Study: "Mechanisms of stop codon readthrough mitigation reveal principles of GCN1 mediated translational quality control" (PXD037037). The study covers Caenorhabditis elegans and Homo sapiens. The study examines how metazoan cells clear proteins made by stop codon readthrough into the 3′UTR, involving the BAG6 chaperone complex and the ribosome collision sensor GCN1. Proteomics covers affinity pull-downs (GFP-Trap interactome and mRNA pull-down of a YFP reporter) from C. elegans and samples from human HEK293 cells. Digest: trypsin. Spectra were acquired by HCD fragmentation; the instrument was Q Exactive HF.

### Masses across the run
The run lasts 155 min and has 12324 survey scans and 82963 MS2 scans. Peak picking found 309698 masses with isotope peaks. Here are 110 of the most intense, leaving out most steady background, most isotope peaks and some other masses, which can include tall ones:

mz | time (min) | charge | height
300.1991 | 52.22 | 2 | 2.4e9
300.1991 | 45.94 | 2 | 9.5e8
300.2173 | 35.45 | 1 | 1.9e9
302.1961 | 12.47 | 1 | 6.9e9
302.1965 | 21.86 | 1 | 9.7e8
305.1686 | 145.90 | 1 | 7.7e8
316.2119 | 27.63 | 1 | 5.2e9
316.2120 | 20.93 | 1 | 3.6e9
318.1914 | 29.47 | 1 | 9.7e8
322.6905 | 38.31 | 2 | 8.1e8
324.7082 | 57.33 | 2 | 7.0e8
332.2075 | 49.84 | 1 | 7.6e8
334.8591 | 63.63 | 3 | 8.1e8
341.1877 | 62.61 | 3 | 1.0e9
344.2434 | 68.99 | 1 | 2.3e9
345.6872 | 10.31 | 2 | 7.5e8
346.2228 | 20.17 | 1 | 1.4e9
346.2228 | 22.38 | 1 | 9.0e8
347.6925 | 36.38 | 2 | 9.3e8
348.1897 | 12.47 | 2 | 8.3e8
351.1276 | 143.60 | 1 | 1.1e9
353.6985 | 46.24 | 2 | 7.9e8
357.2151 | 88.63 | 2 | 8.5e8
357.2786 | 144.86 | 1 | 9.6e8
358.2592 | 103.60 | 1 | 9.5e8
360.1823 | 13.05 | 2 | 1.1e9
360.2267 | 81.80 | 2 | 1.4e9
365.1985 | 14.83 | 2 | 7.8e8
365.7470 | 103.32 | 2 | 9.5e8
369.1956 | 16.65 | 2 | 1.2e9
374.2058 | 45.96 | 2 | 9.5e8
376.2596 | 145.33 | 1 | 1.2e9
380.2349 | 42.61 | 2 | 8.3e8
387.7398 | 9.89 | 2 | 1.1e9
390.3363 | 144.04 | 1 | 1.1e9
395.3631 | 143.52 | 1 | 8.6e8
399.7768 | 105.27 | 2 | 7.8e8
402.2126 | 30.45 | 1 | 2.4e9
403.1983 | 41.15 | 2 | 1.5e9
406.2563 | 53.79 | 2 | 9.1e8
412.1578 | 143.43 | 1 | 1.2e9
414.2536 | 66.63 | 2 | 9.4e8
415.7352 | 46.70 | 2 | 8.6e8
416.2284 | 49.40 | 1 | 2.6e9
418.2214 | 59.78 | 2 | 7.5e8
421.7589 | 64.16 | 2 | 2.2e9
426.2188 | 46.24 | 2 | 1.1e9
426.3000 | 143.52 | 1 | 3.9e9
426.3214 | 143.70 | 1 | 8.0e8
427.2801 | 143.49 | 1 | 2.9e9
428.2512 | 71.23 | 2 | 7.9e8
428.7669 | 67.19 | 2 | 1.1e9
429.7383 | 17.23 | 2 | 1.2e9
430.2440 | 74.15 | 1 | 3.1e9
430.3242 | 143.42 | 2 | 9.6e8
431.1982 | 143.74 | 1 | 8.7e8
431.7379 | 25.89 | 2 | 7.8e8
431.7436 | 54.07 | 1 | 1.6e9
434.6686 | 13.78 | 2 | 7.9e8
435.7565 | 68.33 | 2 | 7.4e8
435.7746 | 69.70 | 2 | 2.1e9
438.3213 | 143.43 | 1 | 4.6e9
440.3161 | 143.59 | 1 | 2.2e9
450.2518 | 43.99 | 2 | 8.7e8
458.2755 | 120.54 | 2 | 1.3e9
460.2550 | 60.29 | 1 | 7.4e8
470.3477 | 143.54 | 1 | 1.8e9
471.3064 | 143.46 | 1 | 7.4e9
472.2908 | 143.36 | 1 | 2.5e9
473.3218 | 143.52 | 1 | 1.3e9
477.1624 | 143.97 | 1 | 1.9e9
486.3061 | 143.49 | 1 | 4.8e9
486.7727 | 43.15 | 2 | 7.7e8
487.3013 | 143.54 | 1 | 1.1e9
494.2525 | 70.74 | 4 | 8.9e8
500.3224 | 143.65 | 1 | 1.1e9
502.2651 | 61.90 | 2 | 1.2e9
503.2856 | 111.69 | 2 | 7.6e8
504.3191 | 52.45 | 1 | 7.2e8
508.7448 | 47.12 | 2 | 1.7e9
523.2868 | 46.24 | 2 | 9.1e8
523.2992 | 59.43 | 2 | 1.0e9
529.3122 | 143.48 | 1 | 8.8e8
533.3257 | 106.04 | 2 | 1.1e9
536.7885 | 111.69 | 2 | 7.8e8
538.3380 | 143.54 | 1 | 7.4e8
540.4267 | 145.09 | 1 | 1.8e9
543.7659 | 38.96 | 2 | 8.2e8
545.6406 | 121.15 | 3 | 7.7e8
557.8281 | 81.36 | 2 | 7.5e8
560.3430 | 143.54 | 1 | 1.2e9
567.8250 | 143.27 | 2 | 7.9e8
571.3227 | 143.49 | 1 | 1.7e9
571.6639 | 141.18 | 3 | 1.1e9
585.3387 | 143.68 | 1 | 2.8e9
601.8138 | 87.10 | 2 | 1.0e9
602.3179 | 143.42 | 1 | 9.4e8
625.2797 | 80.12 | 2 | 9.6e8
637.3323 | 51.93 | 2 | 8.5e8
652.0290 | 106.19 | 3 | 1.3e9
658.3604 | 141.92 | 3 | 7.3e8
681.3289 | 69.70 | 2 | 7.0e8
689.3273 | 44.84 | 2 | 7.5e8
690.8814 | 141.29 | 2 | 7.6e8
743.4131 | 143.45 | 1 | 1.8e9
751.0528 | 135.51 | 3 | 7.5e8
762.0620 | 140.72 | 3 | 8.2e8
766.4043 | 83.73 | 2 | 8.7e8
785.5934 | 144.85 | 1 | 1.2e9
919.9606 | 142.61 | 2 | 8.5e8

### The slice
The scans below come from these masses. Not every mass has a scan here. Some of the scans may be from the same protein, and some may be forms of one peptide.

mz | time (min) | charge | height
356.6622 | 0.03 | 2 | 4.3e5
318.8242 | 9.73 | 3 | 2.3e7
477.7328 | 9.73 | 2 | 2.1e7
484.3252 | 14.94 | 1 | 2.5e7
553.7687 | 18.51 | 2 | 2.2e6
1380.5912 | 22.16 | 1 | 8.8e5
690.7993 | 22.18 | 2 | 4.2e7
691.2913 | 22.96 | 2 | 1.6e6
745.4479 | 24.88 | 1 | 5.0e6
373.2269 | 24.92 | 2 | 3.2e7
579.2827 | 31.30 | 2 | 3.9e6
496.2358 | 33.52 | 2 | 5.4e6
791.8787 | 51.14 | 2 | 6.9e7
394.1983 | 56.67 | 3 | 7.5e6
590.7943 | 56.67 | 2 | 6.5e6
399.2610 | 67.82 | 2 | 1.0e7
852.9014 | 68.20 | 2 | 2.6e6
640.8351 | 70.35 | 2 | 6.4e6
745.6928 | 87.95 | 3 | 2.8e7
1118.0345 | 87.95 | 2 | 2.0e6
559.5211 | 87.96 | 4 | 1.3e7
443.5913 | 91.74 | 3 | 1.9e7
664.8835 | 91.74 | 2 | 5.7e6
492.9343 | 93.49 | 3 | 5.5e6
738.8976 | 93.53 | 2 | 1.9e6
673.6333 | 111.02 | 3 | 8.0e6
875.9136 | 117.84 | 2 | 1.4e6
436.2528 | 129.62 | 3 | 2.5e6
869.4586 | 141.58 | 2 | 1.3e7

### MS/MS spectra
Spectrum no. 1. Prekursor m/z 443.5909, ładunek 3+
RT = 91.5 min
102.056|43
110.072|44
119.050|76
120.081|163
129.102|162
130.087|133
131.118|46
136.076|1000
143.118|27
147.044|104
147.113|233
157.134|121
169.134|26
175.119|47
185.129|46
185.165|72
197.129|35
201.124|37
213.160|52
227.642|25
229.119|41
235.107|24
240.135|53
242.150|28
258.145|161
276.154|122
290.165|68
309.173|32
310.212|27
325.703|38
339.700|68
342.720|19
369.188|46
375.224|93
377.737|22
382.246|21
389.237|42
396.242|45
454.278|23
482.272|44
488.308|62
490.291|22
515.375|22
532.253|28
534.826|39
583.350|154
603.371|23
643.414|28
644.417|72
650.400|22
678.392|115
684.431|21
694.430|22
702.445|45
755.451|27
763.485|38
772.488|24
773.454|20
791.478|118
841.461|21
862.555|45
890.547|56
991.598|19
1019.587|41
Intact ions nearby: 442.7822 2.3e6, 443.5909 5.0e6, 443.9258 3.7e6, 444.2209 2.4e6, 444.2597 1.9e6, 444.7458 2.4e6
Peak assignments: 102.056 = imm. E, 129.102 = y1-H2O, 130.087 = y1-NH3, 136.076 = imm. Y, 147.113 = y1, 169.134 = internal PV-CO, 185.165 = internal VI-CO, 197.129 = internal PV, 201.124 = internal VE-CO, 213.160 = internal VI, 229.119 = internal VE, 258.145 = y2-H2O, 276.154 = y2, 310.212 = internal IPV, 342.720 = y6 2+, 369.188 = internal PDR, 375.224 = y3, 389.237 = y10 3+, 482.272 = internal PDRI, 488.308 = y4, 532.253 = b4, 534.826 = y9 2+, 583.350 = y10 2+, 678.392 = internal PDRIPV, 684.431 = y6, 841.461 = b7
Shortlist:
1. YPDRIPVIVEK - very strong
Source protein: Protein lgg-1 (lgg-1, Q09490)

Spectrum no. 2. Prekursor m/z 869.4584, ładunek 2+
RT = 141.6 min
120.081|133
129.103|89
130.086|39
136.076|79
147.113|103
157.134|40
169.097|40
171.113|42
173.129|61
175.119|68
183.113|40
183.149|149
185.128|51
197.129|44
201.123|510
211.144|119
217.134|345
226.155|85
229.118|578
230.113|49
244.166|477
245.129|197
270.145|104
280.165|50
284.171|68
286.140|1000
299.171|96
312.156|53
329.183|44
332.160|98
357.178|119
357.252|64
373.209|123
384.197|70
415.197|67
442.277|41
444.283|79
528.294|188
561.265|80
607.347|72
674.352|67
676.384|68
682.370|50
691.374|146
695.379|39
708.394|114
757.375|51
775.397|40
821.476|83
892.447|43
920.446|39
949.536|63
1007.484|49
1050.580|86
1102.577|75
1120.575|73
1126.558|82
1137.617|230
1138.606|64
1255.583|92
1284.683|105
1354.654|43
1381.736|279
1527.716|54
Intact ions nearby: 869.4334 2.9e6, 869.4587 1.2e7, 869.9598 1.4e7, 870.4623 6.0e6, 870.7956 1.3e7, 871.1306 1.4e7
Peak assignments: 120.081 = imm. F, 129.103 = y1-H2O, 130.086 = y1-NH3, 136.076 = imm. Y, 147.113 = y1, 169.097 = internal AP, 171.113 = internal LG, 183.149 = internal LP-CO, 201.123 = a2, 211.144 = internal LP, 217.134 = internal PF-CO, 226.155 = y2-H2O, 229.118 = b2, 230.113 = internal TQ, 244.166 = y2, 245.129 = internal PF, 286.140 = b3, 329.183 = a4, 332.160 = internal PFS, 357.178 = b4, 357.252 = y3, 444.283 = y4, 561.265 = internal PFSTQ, 607.347 = y5, 674.352 = internal PFSTQL, 682.370 = y12-H2O 2+, 691.374 = y12 2+, 708.394 = y6, 821.476 = y7, 949.536 = y8, 1050.580 = y9, 1137.617 = y10, 1284.683 = y11, 1381.736 = y12
Shortlist:
1. DLGAPFSTQLTYSLPK - very strong
Source protein: Fibrinogen C-terminal domain-containing protein (C49C8.5, Q18705)

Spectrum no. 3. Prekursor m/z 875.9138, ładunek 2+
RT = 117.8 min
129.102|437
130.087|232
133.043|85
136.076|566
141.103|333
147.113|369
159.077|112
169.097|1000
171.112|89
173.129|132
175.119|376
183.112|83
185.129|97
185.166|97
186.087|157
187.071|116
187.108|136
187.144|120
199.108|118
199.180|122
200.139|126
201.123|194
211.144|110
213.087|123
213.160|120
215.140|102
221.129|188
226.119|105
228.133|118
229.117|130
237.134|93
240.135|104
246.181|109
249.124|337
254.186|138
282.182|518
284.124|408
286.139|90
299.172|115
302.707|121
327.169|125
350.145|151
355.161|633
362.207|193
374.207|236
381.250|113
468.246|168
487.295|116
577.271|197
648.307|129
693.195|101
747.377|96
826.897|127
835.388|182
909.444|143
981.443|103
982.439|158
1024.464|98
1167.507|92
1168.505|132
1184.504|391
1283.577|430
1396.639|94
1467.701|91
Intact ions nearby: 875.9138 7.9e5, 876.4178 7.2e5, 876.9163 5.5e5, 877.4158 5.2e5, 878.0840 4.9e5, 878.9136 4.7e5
Peak assignments: 129.102 = y1-H2O, 130.087 = y1-NH3, 133.043 = imm. C(cam), 147.113 = y1, 159.077 = a2, 187.071 = b2, 240.135 = internal APA, 246.181 = y2, 282.182 = internal PAI, 284.124 = b3, 327.169 = a4, 355.161 = b4, 381.250 = internal PAIV, 468.246 = b5, 909.444 = y7, 1024.464 = y8, 1184.504 = y9, 1283.577 = y10, 1396.639 = y11, 1467.701 = y12
Shortlist:
1. DAPAIVC[Carbamidomethyl]DEC[Carbamidomethyl]QFVVK - very strong
Source protein: Saposin B-type domain-containing protein (spp-10, Q18276)

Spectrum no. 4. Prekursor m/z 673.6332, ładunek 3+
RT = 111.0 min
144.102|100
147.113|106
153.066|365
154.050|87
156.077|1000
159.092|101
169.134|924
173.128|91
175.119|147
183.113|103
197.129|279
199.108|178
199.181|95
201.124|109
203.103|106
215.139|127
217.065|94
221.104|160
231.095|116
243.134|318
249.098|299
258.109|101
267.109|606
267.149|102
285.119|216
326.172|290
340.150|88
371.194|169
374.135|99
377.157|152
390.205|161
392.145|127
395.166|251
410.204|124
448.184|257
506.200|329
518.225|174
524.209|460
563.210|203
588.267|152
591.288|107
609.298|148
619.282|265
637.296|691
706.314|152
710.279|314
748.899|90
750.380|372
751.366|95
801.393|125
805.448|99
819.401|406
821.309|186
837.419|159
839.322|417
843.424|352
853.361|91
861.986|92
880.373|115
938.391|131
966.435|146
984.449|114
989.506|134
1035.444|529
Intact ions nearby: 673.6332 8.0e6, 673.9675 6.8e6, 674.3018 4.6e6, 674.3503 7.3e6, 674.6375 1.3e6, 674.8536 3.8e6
Peak assignments: no assignments
Shortlist: no reliable match

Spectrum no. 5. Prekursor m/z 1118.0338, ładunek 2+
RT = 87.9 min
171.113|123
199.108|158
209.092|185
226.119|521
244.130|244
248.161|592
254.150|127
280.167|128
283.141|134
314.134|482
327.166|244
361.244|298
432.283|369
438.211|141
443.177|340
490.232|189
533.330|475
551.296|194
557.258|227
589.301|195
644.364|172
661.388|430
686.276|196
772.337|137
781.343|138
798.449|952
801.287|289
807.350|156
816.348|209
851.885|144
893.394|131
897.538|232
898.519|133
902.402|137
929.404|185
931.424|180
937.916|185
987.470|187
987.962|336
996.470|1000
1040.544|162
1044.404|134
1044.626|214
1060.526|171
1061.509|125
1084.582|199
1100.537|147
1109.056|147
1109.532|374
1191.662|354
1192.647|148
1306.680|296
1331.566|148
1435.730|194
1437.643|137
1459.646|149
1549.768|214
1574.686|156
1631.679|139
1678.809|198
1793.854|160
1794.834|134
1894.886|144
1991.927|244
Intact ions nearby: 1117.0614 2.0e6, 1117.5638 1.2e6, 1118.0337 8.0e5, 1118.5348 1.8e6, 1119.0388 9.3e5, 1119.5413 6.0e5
Peak assignments: 171.113 = internal PT-CO, 199.108 = internal PT, 226.119 = b2-H2O, 244.130 = b2, 248.161 = y2, 314.134 = internal PTD, 361.244 = y3, 432.283 = y4, 438.211 = internal HQTA, 443.177 = internal PTDE, 533.330 = y5, 557.258 = b5, 644.364 = y6-NH3, 661.388 = y6, 798.449 = y7, 851.885 = b14 2+, 893.394 = b15-H2O 2+, 902.402 = b15 2+, 929.404 = b16-NH3 2+, 937.916 = b16 2+, 987.470 = y17-H2O 2+, 987.962 = y17-NH3 2+, 996.470 = y17 2+, 1044.404 = b9, 1060.526 = y18 2+, 1109.532 = parent-NH3 2+, 1191.662 = y10, 1306.680 = y11, 1435.730 = y12, 1549.768 = y13, 1574.686 = b13, 1678.809 = y14, 1793.854 = y15, 1894.886 = y16, 1991.927 = y17
Shortlist:
1. DKPTDENEDFFVHQTAITK - very strong
Source protein: CSD domain-containing protein (cey-4, G5EDV3)

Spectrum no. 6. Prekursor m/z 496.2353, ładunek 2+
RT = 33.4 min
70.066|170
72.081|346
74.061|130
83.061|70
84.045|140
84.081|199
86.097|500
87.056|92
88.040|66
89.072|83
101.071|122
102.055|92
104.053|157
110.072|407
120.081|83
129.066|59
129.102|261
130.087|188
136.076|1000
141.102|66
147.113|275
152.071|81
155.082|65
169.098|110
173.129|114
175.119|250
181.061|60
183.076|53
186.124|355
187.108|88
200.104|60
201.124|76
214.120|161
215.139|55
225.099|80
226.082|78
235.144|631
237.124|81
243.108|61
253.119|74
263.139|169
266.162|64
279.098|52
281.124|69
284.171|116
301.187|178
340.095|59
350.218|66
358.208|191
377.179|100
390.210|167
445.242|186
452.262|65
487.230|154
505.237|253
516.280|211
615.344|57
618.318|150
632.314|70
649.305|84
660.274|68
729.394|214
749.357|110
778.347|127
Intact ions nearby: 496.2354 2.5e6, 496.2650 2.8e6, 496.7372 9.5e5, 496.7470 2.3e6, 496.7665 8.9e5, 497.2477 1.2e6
Peak assignments: 74.061 = imm. T, 84.045 = imm. Q-NH3, 86.097 = imm. L/I, 87.056 = imm. N, 88.040 = imm. D, 101.071 = a1, 104.053 = imm. M, 175.119 = y1, 225.099 = b2-H2O, 226.082 = b2-NH3, 243.108 = b2, 253.119 = y4 2+, 390.210 = y3, 487.230 = b4, 505.237 = y4, 618.318 = y5, 749.357 = y6
Shortlist:
1. QNMLDTNR - moderate
Source protein: Saposin B-type domain-containing protein (spp-10, Q18276), if the peptide is right
Looks chimeric with: YVNVASGPGK (2+, m/z 496.26): 147.113 = y1, 263.139 = b2, 301.187 = y3, 358.208 = y4, 377.179 = b3, 445.242 = y5, 516.280 = y6, 615.344 = y7

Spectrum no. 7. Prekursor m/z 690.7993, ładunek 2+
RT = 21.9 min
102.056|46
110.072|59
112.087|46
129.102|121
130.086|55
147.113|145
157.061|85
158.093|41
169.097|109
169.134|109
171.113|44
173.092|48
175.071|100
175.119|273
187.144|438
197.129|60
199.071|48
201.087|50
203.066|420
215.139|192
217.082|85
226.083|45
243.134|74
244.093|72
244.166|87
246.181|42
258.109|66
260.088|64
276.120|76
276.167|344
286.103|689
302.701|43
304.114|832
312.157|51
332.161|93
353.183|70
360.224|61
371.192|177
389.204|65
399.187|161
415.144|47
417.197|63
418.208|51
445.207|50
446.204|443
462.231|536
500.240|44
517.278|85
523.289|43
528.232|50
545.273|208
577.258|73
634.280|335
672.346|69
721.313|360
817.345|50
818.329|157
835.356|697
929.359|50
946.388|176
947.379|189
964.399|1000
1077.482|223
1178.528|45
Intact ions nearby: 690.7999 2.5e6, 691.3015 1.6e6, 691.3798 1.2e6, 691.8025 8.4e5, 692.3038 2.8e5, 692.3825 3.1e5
Peak assignments: 102.056 = imm. E, 112.087 = imm. R-NH3, 158.093 = y1-NH3, 175.071 = a2, 175.119 = y1, 187.144 = internal TI-CO, 197.129 = internal TI-H2O, 199.071 = internal DT-H2O, 203.066 = b2, 215.139 = internal TI, 217.082 = internal DT, 226.083 = internal EN-H2O, 243.134 = internal IE, 244.093 = internal EN, 260.088 = internal SGD, 276.120 = a3, 276.167 = y2, 286.103 = b3-H2O, 304.114 = b3, 389.204 = a4, 399.187 = b4-H2O, 417.197 = b4, 445.207 = y4-NH3, 462.231 = y4, 528.232 = b5-H2O, 577.258 = y5, 634.280 = y6, 721.313 = y7, 817.345 = y8-H2O, 818.329 = y8-NH3, 835.356 = y8, 946.388 = y9-H2O, 947.379 = y9-NH3, 964.399 = y9, 1077.482 = y10, 1178.528 = y11
Shortlist:
1. SDTIENSGDGETR - very strong
Source protein: CSD domain-containing protein (cey-4, G5EDV3)

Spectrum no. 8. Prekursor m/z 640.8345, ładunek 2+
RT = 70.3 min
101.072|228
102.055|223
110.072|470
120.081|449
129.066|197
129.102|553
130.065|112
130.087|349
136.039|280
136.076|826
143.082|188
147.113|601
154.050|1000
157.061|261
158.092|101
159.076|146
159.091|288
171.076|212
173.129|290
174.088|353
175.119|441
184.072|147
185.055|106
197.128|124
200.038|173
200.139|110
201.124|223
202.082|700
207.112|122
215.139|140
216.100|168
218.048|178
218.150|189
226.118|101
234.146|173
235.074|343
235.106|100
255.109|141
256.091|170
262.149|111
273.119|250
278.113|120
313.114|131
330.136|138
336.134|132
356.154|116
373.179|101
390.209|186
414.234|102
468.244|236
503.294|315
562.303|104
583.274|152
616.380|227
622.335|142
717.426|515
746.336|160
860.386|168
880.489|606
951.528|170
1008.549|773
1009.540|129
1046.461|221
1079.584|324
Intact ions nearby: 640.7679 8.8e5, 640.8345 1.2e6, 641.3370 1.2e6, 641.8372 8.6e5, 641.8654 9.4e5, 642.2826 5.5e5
Peak assignments: 101.072 = imm. Q, 129.066 = internal AG, 136.076 = imm. Y, 158.092 = y1-NH3, 159.076 = internal SA, 174.088 = a2, 175.119 = y1, 184.072 = b2-H2O, 185.055 = b2-NH3, 197.128 = internal TI-H2O, 202.082 = b2, 207.112 = internal AY-CO, 215.139 = internal TI, 216.100 = internal QS, 235.106 = internal AY, 255.109 = b3-H2O, 256.091 = b3-NH3, 262.149 = y2, 273.119 = b3, 313.114 = b4-NH3, 373.179 = y3-NH3, 390.209 = y3, 503.294 = y4, 616.380 = y5, 717.426 = y6, 880.489 = y7, 951.528 = y8, 1008.549 = y9, 1079.584 = y10
Shortlist:
1. NSAGAYTIIQSR - very strong
Source protein: Fibrinogen C-terminal domain-containing protein (C49C8.5, Q18705)

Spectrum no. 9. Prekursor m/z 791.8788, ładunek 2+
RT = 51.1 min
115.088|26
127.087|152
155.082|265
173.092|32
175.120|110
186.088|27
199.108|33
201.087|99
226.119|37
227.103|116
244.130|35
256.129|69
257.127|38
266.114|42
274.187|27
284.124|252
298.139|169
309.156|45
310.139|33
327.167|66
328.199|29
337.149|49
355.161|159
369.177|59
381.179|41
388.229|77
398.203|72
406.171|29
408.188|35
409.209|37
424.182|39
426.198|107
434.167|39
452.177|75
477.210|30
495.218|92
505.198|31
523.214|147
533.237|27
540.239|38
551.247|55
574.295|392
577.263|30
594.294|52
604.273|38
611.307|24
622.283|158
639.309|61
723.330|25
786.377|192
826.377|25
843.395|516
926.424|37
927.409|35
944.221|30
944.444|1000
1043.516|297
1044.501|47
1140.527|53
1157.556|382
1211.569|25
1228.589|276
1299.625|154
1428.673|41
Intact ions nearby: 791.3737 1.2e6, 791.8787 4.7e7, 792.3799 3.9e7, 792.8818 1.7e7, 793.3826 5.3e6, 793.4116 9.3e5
Peak assignments: 127.087 = a2, 155.082 = b2, 173.092 = internal EA-CO, 175.120 = y1, 186.088 = internal AN, 199.108 = internal PE-CO, 201.087 = internal EA, 227.103 = internal PE, 256.129 = a3, 257.127 = internal AAN, 266.114 = b3-H2O, 274.187 = y2, 284.124 = b3, 298.139 = internal PEA, 327.167 = a4, 337.149 = b4-H2O, 355.161 = b4, 369.177 = internal PEAA, 388.229 = y3, 398.203 = a5, 408.188 = b5-H2O, 426.198 = b5, 523.214 = b6-NH3, 540.239 = b6, 574.295 = y5, 622.283 = b7-NH3, 639.309 = b7, 723.330 = b8-NH3, 786.377 = y7, 826.377 = y8-NH3, 843.395 = y8, 926.424 = y9-H2O, 927.409 = y9-NH3, 944.444 = y9, 1043.516 = y10, 1140.527 = y11-NH3, 1157.556 = y11, 1211.569 = y12-NH3, 1228.589 = y12, 1299.625 = y13, 1428.673 = y14
Shortlist:
1. GPEAANVTGPDGENVR - very strong
Source protein: CSD domain-containing protein (cey-4, G5EDV3)

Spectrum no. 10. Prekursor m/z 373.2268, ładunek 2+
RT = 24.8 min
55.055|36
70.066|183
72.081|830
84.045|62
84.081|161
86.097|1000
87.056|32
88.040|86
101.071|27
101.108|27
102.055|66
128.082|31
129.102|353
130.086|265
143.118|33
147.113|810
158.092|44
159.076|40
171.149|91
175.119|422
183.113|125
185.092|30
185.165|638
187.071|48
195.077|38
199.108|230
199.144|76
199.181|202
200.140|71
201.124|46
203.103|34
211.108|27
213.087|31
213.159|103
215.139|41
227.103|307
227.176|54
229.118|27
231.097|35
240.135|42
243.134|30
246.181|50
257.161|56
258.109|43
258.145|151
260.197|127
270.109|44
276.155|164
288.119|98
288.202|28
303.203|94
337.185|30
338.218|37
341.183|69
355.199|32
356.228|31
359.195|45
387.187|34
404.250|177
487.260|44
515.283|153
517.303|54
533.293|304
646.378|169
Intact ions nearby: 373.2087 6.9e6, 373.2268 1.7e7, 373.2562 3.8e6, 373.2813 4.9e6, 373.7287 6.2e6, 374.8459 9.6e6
Peak assignments: 72.081 = imm. V, 84.045 = imm. E-H2O, 84.081 = imm. K-NH3, 86.097 = imm. L/I, 101.108 = imm. K, 102.055 = imm. E, 129.102 = y1-H2O, 130.086 = y1-NH3, 147.113 = y1, 159.076 = internal TG, 185.165 = a2, 203.103 = internal ET-CO, 213.087 = internal ET-H2O, 213.159 = b2, 215.139 = internal IE-CO, 231.097 = internal ET, 243.134 = internal IE, 246.181 = y2, 258.145 = y5-H2O 2+, 270.109 = internal ETG-H2O, 288.119 = internal ETG, 303.203 = y3, 387.187 = internal ETGV, 404.250 = y4, 515.283 = y5-H2O, 533.293 = y5, 646.378 = y6
Shortlist:
1. VIETGVK - strong
Source protein: CSD domain-containing protein (cey-4, G5EDV3)

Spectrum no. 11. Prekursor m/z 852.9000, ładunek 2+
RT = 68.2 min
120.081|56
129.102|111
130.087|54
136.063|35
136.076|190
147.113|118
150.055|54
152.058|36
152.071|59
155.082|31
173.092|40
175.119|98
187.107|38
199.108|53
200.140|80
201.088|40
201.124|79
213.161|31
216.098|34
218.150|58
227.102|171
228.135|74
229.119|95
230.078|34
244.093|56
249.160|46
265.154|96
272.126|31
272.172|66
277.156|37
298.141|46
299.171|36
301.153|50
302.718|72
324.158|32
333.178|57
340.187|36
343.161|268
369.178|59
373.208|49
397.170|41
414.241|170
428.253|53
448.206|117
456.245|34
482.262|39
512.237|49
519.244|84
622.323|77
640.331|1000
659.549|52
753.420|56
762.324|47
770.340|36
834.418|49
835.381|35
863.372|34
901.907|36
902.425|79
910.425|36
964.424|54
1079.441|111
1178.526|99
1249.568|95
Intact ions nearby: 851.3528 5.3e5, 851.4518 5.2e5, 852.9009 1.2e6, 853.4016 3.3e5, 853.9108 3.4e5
Peak assignments: 129.102 = y1-H2O, 130.087 = y1-NH3, 147.113 = y1, 200.140 = y2-H2O, 201.124 = a2, 218.150 = y2, 229.119 = b2, 299.171 = internal NLA, 333.178 = y3, 343.161 = b3, 428.253 = a4, 448.206 = y4, 456.245 = b4, 519.244 = y5, 762.324 = y7, 863.372 = y8, 964.424 = y9, 1079.441 = y10, 1178.526 = y11, 1249.568 = y12
Shortlist:
1. LDNLAVDTTNEAN[Deamidated]DAK - very strong
Source protein: CSD domain-containing protein (cey-4, G5EDV3)

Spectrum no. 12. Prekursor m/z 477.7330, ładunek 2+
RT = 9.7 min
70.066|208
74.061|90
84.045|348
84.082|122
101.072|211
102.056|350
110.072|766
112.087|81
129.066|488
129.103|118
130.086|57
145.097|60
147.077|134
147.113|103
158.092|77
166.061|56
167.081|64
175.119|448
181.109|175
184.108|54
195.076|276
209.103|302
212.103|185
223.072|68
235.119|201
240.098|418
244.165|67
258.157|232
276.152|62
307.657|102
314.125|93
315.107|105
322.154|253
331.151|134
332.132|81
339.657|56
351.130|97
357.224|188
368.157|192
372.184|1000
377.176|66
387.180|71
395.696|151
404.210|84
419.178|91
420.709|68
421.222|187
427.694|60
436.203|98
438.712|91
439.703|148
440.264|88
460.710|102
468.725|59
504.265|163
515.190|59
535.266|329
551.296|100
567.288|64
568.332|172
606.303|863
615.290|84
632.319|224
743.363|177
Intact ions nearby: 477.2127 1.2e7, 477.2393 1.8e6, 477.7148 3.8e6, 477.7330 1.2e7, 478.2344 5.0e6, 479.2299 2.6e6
Peak assignments: 70.066 = imm. P, 74.061 = imm. T, 110.072 = imm. H, 112.087 = imm. R-NH3, 158.092 = y1-NH3, 175.119 = y1, 181.109 = internal HA-CO, 184.108 = a2, 195.076 = b2-NH3, 209.103 = internal HA, 212.103 = b2, 235.119 = internal PH, 258.157 = y2-H2O, 331.151 = b3-H2O, 332.132 = b3-NH3, 372.184 = y6 2+, 420.709 = y7 2+, 436.203 = y3, 468.725 = parent-H2O 2+, 535.266 = y4, 606.303 = y5, 743.363 = y6
Shortlist:
1. NPHAVC[Carbamidomethyl]TR - very strong
Source protein: Saposin B-type domain-containing protein (spp-10, Q18276)

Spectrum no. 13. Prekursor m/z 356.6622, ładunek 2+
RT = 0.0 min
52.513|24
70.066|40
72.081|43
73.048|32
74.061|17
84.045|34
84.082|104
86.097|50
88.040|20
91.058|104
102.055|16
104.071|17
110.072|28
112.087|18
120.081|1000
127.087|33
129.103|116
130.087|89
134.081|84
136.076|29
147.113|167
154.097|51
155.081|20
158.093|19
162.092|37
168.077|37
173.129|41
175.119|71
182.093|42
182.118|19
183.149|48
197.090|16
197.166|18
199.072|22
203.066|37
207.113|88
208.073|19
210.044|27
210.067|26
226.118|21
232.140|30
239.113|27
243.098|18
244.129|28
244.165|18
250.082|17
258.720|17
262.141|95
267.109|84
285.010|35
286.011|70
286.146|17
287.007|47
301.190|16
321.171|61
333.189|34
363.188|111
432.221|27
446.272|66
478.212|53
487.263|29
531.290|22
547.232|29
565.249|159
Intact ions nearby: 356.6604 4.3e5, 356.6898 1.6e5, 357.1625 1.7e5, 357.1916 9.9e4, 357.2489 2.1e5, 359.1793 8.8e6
Peak assignments: no assignments
Shortlist: unidentified

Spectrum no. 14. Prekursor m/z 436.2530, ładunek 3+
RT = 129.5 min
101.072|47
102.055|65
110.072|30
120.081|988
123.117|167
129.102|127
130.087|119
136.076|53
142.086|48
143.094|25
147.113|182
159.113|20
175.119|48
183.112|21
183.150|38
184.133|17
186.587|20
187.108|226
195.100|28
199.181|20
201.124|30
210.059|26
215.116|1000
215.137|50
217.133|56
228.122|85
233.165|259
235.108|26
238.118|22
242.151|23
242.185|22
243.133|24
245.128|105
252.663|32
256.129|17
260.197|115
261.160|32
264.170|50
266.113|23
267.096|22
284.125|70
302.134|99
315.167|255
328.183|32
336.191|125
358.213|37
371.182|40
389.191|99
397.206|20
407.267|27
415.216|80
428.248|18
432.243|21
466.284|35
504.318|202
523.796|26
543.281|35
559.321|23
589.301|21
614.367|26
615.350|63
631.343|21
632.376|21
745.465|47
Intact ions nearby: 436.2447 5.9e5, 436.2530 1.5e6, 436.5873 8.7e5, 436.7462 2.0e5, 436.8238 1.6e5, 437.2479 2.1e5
Peak assignments: 101.072 = imm. Q, 120.081 = imm. F, 129.102 = y1-H2O, 130.087 = y1-NH3, 147.113 = y1, 233.165 = a2, 242.185 = y2-H2O, 252.663 = y4 2+, 260.197 = y2, 261.160 = b2, 358.213 = internal PFL, 407.267 = y3, 415.216 = internal IDK[Carboxymethyl], 428.248 = internal K[Carboxymethyl]LQ, 466.284 = y7 2+, 504.318 = y4, 523.796 = y8 2+, 543.281 = internal DK[Carboxymethyl]LQ, 615.350 = y5-NH3, 632.376 = y5, 745.465 = y6
Shortlist:
1. FIDK[Carboxymethyl]LQPFLK - moderate
Source protein: Saposin B-type domain-containing protein (spp-10, Q18276), if the peptide is right

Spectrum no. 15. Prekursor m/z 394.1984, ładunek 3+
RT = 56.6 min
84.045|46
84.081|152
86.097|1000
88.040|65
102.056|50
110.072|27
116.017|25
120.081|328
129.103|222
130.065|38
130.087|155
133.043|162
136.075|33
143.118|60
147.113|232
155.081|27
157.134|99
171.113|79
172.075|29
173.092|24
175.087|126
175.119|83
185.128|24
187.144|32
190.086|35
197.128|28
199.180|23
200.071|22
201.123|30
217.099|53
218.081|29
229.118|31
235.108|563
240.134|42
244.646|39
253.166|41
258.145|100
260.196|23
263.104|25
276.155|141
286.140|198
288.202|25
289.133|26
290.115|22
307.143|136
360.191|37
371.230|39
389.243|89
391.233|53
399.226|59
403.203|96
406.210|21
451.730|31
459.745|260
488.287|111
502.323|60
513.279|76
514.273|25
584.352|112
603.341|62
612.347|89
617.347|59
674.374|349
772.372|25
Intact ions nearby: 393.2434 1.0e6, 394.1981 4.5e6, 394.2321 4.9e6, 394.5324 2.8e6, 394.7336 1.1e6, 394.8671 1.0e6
Peak assignments: 84.045 = imm. E-H2O, 84.081 = imm. K-NH3, 86.097 = imm. L/I, 88.040 = a1, 102.056 = imm. E, 120.081 = imm. F, 129.103 = y1-H2O, 130.087 = y1-NH3, 133.043 = imm. C(cam), 147.113 = y1, 235.108 = a2, 263.104 = b2, 289.133 = y2-H2O, 290.115 = y2-NH3, 307.143 = y2, 403.203 = y6 2+, 406.210 = y3, 459.745 = y7 2+, 513.279 = internal LREN, 514.273 = b4-H2O
Shortlist:
1. DFLRENVC[Carbamidomethyl]K - very strong
Source protein: Saposin B-type domain-containing protein (spp-10, Q18276)

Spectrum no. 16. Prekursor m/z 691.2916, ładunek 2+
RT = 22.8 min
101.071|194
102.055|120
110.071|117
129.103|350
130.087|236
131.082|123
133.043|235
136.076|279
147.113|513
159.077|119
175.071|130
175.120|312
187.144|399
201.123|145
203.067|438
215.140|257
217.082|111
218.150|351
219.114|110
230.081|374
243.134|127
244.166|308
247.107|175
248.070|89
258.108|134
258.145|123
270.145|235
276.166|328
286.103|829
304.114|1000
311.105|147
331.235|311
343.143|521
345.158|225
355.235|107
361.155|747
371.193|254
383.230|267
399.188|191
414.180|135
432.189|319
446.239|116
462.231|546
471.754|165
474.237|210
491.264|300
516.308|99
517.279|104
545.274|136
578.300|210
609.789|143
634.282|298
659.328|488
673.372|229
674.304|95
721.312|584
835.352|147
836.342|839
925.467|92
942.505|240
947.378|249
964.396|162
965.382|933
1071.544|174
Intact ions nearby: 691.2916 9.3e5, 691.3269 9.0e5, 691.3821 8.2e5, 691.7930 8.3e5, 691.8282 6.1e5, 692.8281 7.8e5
Relative to scan 7, the neutral mass is about 0.98 Da heavier. Shared peaks include scan 7's b2, b3, y1, y2, y4, y6 and y7. Shifted by that mass: that scan's y8 to 836.342, y9 to 965.382.
Peak assignments: 102.055 = imm. E, 175.071 = a2, 175.120 = y1, 187.144 = internal TI-CO, 203.067 = b2, 215.140 = internal TI, 217.082 = internal DT, 243.134 = internal IE, 276.166 = y2, 286.103 = b3-H2O, 304.114 = b3, 361.155 = y7 2+, 399.188 = b4-H2O, 462.231 = y4, 634.282 = y6, 721.312 = y7, 836.342 = y8, 947.378 = y9-H2O, 965.382 = y9
Shortlist:
1. SDTIEN[Deamidated]SGDGETR - very strong
Source protein: CSD domain-containing protein (cey-4, G5EDV3)

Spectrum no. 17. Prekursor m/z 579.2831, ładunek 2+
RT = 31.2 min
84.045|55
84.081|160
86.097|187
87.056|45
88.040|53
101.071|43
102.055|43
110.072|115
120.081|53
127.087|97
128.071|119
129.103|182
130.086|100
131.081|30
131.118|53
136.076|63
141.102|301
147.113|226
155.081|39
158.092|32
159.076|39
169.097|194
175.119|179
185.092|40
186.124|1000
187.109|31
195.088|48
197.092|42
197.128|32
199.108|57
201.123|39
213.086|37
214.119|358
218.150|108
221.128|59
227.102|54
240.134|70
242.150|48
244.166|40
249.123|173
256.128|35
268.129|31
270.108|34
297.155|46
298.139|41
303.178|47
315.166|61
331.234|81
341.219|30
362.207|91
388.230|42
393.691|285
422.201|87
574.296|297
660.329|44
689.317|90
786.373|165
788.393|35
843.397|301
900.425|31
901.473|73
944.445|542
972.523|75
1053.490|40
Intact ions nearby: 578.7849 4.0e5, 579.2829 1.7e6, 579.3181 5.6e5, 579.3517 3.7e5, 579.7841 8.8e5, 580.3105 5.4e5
Relative to scan 9, this peptide measures about 425.19 Da lighter. The peaks in common include that scan's y1, y3, y5, y7, y8 and y9. Moved by the same mass: that scan's b7 to 214.119 (b2 here).
Peak assignments: 84.045 = imm. E-H2O, 87.056 = a1, 88.040 = imm. D, 102.055 = imm. E, 127.087 = internal GP-CO, 131.081 = internal TG-CO, 155.081 = internal GP, 158.092 = y1-NH3, 159.076 = internal TG, 175.119 = y1, 185.092 = internal PD-CO, 186.124 = a2, 197.092 = b2-NH3, 201.123 = internal VT, 213.086 = internal PD, 214.119 = b2, 256.128 = internal TGP, 270.108 = internal GPD, 297.155 = b3-H2O, 298.139 = b3-NH3, 315.166 = b3, 388.230 = y3, 393.691 = y7 2+, 422.201 = y8 2+, 574.296 = y5, 689.317 = y6, 786.373 = y7, 843.397 = y8, 944.445 = y9
Shortlist:
1. NVTGPDGENVR - very strong
Source protein: CSD domain-containing protein (cey-4, G5EDV3)

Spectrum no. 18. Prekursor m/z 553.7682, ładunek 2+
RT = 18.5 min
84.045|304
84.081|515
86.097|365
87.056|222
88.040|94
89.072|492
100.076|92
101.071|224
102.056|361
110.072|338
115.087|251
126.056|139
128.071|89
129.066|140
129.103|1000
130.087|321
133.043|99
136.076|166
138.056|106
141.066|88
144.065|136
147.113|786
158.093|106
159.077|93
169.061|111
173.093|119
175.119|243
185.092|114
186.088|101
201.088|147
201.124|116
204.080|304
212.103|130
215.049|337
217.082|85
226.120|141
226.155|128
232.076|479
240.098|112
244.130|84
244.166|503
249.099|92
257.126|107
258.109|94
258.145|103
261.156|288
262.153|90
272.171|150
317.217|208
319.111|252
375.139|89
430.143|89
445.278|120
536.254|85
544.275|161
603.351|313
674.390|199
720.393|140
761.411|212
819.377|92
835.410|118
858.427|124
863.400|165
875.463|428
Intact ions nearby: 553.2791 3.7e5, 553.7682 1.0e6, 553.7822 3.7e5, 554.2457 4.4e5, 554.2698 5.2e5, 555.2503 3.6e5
Peak assignments: 84.045 = imm. Q-NH3, 84.081 = imm. K-NH3, 86.097 = imm. L/I, 87.056 = imm. N, 101.071 = imm. Q, 129.103 = y1-H2O, 130.087 = y1-NH3, 133.043 = imm. C(cam), 147.113 = y1, 204.080 = a2, 232.076 = b2, 257.126 = internal AQG, 317.217 = y3, 445.278 = y4, 603.351 = y6, 674.390 = y7, 761.411 = y8, 858.427 = y9-NH3, 875.463 = y9
Shortlist:
1. AC[Carbamidomethyl]NSASAQGLK - very strong
Source protein: Saposin B-type domain-containing protein (spp-10, Q18276)

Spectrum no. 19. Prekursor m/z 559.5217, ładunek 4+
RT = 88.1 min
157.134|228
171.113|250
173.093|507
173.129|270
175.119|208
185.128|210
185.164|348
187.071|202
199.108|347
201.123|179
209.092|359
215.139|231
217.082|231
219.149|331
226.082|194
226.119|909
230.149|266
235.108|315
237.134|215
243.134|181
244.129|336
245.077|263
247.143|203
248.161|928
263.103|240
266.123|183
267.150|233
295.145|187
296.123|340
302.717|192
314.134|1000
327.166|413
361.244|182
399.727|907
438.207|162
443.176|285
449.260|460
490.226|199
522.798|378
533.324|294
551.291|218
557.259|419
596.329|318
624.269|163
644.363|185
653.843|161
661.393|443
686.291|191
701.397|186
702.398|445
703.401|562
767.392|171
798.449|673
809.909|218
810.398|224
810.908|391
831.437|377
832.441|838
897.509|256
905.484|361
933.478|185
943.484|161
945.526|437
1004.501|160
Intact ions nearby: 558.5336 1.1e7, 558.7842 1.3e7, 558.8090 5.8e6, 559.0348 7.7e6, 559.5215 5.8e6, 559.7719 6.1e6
Same neutral mass as scan 5, in a different charge state and at about the same time. The peaks in common include scan 5's b2, b5, y2, y3, y5, y6 and y7.
Peak assignments: 226.119 = b2-H2O, 230.149 = y2-H2O, 244.129 = b2, 248.161 = y2, 296.123 = internal PTD-H2O, 314.134 = internal PTD, 361.244 = y3, 399.727 = y7 2+, 438.207 = internal HQTA, 443.176 = internal PTDE, 449.260 = y8 2+, 522.798 = y9 2+, 533.324 = y5, 557.259 = b5, 596.329 = y10 2+, 644.363 = y6-NH3, 653.843 = y11 2+, 661.393 = y6, 686.291 = b6, 798.449 = y7, 897.509 = y8
Shortlist:
1. DKPTDENEDFFVHQTAITK - very strong
Source protein: CSD domain-containing protein (cey-4, G5EDV3)

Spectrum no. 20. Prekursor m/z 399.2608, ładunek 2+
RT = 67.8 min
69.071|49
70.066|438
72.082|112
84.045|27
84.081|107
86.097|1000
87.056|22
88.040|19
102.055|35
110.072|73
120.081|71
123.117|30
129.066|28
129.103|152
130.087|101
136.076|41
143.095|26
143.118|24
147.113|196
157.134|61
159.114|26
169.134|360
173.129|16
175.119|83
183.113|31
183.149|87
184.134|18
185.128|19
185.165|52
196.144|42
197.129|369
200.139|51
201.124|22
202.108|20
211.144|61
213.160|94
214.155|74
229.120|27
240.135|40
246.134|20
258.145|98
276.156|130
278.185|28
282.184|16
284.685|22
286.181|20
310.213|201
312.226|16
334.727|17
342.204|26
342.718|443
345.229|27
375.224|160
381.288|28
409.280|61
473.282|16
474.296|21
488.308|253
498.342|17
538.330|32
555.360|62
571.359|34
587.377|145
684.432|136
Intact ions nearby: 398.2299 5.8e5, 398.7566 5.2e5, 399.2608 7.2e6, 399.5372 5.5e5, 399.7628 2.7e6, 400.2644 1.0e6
Compared with scan 1, this peptide measures about 531.24 Da lighter. The peaks in common include scan 1's y1, y2, y3, y4, y6 and y6 2+. Shifted by that mass: that scan's b7 to 310.213 (b3 here).
Peak assignments: 70.066 = imm. P, 72.082 = imm. V, 84.045 = imm. E-H2O, 84.081 = imm. K-NH3, 86.097 = imm. L/I, 102.055 = imm. E, 129.103 = y1-H2O, 130.087 = y1-NH3, 147.113 = y1, 169.134 = internal PV-CO, 183.149 = a2, 185.165 = internal VI-CO, 197.129 = internal PV, 201.124 = internal VE-CO, 211.144 = b2, 213.160 = internal VI, 229.120 = internal VE, 258.145 = y2-H2O, 276.156 = y2, 310.213 = b3, 312.226 = internal VIV, 342.204 = internal IVE, 342.718 = y6 2+, 375.224 = y3, 409.280 = internal PVIV, 488.308 = y4, 587.377 = y5, 684.432 = y6
Shortlist:
1. IPVIVEK - strong
Source protein: Protein lgg-1 (lgg-1, Q09490)

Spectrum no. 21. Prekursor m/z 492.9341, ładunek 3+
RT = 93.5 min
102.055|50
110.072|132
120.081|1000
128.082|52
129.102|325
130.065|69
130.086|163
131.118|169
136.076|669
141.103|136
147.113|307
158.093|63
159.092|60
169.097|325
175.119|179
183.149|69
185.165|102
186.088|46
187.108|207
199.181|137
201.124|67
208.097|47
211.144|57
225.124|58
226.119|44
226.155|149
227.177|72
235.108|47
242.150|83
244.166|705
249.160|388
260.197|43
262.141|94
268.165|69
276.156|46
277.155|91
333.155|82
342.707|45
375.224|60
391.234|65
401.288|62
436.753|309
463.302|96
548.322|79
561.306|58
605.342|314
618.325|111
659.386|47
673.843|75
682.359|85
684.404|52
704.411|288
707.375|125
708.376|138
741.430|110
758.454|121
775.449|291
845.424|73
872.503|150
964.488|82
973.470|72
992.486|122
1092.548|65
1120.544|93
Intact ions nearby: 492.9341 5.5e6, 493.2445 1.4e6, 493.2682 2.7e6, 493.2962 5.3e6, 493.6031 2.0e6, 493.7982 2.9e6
Peak assignments: 102.055 = imm. E, 120.081 = imm. F, 129.102 = y1-H2O, 130.086 = y1-NH3, 136.076 = imm. Y, 147.113 = y1, 225.124 = b2-NH3, 226.155 = y2-H2O, 242.150 = b2, 244.166 = y2, 391.234 = y3, 618.325 = y10 2+, 673.843 = y11-NH3 2+, 682.359 = y11 2+
Shortlist:
1. IQLDREPYAFPK - strong
Source protein: Thymidylate synthase (Q9Y052)

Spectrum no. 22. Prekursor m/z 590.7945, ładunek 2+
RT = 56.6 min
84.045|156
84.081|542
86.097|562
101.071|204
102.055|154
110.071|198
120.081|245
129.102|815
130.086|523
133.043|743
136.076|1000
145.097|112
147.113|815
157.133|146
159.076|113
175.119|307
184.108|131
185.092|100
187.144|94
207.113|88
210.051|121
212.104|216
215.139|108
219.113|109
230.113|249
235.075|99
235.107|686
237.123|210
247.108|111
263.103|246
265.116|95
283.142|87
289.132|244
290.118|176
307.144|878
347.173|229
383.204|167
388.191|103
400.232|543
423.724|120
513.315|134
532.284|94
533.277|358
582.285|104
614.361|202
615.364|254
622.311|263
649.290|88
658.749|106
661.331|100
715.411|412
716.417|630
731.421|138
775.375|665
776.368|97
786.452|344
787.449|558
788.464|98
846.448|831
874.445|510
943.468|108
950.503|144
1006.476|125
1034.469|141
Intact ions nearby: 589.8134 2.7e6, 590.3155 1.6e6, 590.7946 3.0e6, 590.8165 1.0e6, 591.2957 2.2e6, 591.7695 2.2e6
The same neutral mass as scan 15, in a different charge state and at about the same time. Shared peaks include that scan's b2, y1 and y2.
Peak assignments: 84.045 = imm. E-H2O, 84.081 = imm. K-NH3, 86.097 = imm. L/I, 102.055 = imm. E, 120.081 = imm. F, 129.102 = y1-H2O, 130.086 = y1-NH3, 133.043 = imm. C(cam), 147.113 = y1, 235.107 = a2, 263.103 = b2, 289.132 = y2-H2O, 290.118 = y2-NH3, 307.144 = y2, 388.191 = b6 2+, 532.284 = b4, 533.277 = y8 2+, 582.285 = parent-NH3 2+, 649.290 = y5, 661.331 = b5, 775.375 = b6, 846.448 = a7, 874.445 = b7, 1006.476 = a8, 1034.469 = b8
Shortlist:
1. DFLRENVC[Carbamidomethyl]K - very strong
Source protein: Saposin B-type domain-containing protein (spp-10, Q18276)

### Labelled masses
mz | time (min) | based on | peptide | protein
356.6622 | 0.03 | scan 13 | unknown | -
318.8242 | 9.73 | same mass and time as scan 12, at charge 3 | NPHAVC[Carbamidomethyl]TR | spp-10
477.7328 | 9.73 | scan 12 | NPHAVC[Carbamidomethyl]TR | spp-10
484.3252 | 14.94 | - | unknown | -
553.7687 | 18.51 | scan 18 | AC[Carbamidomethyl]NSASAQGLK | spp-10
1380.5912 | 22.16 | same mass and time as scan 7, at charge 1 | SDTIENSGDGETR | cey-4
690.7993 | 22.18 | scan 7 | SDTIENSGDGETR | cey-4
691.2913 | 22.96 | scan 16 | SDTIEN[Deamidated]SGDGETR | cey-4
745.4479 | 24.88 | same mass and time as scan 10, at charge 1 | VIETGVK | cey-4
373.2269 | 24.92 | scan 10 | VIETGVK | cey-4
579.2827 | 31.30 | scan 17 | NVTGPDGENVR | cey-4
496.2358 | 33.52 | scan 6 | QNMLDTNR (uncertain) | spp-10, if the peptide is right
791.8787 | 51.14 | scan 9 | GPEAANVTGPDGENVR | cey-4
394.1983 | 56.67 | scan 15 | DFLRENVC[Carbamidomethyl]K | spp-10
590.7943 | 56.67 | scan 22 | DFLRENVC[Carbamidomethyl]K | spp-10
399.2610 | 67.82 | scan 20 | IPVIVEK | lgg-1
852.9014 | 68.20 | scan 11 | LDNLAVDTTNEAN[Deamidated]DAK | cey-4
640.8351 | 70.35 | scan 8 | NSAGAYTIIQSR | C49C8.5
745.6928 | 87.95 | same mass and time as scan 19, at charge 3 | DKPTDENEDFFVHQTAITK | cey-4
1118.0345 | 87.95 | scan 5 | DKPTDENEDFFVHQTAITK | cey-4
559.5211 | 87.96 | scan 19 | DKPTDENEDFFVHQTAITK | cey-4
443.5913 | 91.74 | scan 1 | YPDRIPVIVEK | lgg-1
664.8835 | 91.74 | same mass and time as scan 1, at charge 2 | YPDRIPVIVEK | lgg-1
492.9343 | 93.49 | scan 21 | IQLDREPYAFPK | Thymidylate synthase (Q9Y052)
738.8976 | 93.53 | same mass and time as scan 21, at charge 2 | IQLDREPYAFPK | Thymidylate synthase (Q9Y052)
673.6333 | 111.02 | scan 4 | unknown | -
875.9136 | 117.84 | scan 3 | DAPAIVC[Carbamidomethyl]DEC[Carbamidomethyl]QFVVK | spp-10
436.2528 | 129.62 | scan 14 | FIDK[Carboxymethyl]LQPFLK (uncertain) | spp-10, if the peptide is right
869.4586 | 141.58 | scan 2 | DLGAPFSTQLTYSLPK | C49C8.5

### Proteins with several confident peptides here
- Scans 1 and 20: 2 peptides of Protein lgg-1 (lgg-1, Q09490). These scans cover residues 25-35 of its 123 residues.
- Scans 2 and 8: 2 peptides of Fibrinogen C-terminal domain-containing protein (C49C8.5, Q18705). These scans cover residues 223-234 and 331-346 of its 451 residues.
- Scans 3, 12, 15, 18 and 22: 4 peptides of Saposin B-type domain-containing protein (spp-10, Q18276). These scans cover residues 98-105, 133-147, 164-172 and 212-222 of its 429 residues. Scans 6 and 14 may belong here too.
- Scans 5, 7, 9, 10, 11, 16, 17 and 19: 6 peptides of CSD domain-containing protein (cey-4, G5EDV3). These scans cover residues 25-40, 84-90, 108-126, 153-168 and 216-228 of its 294 residues.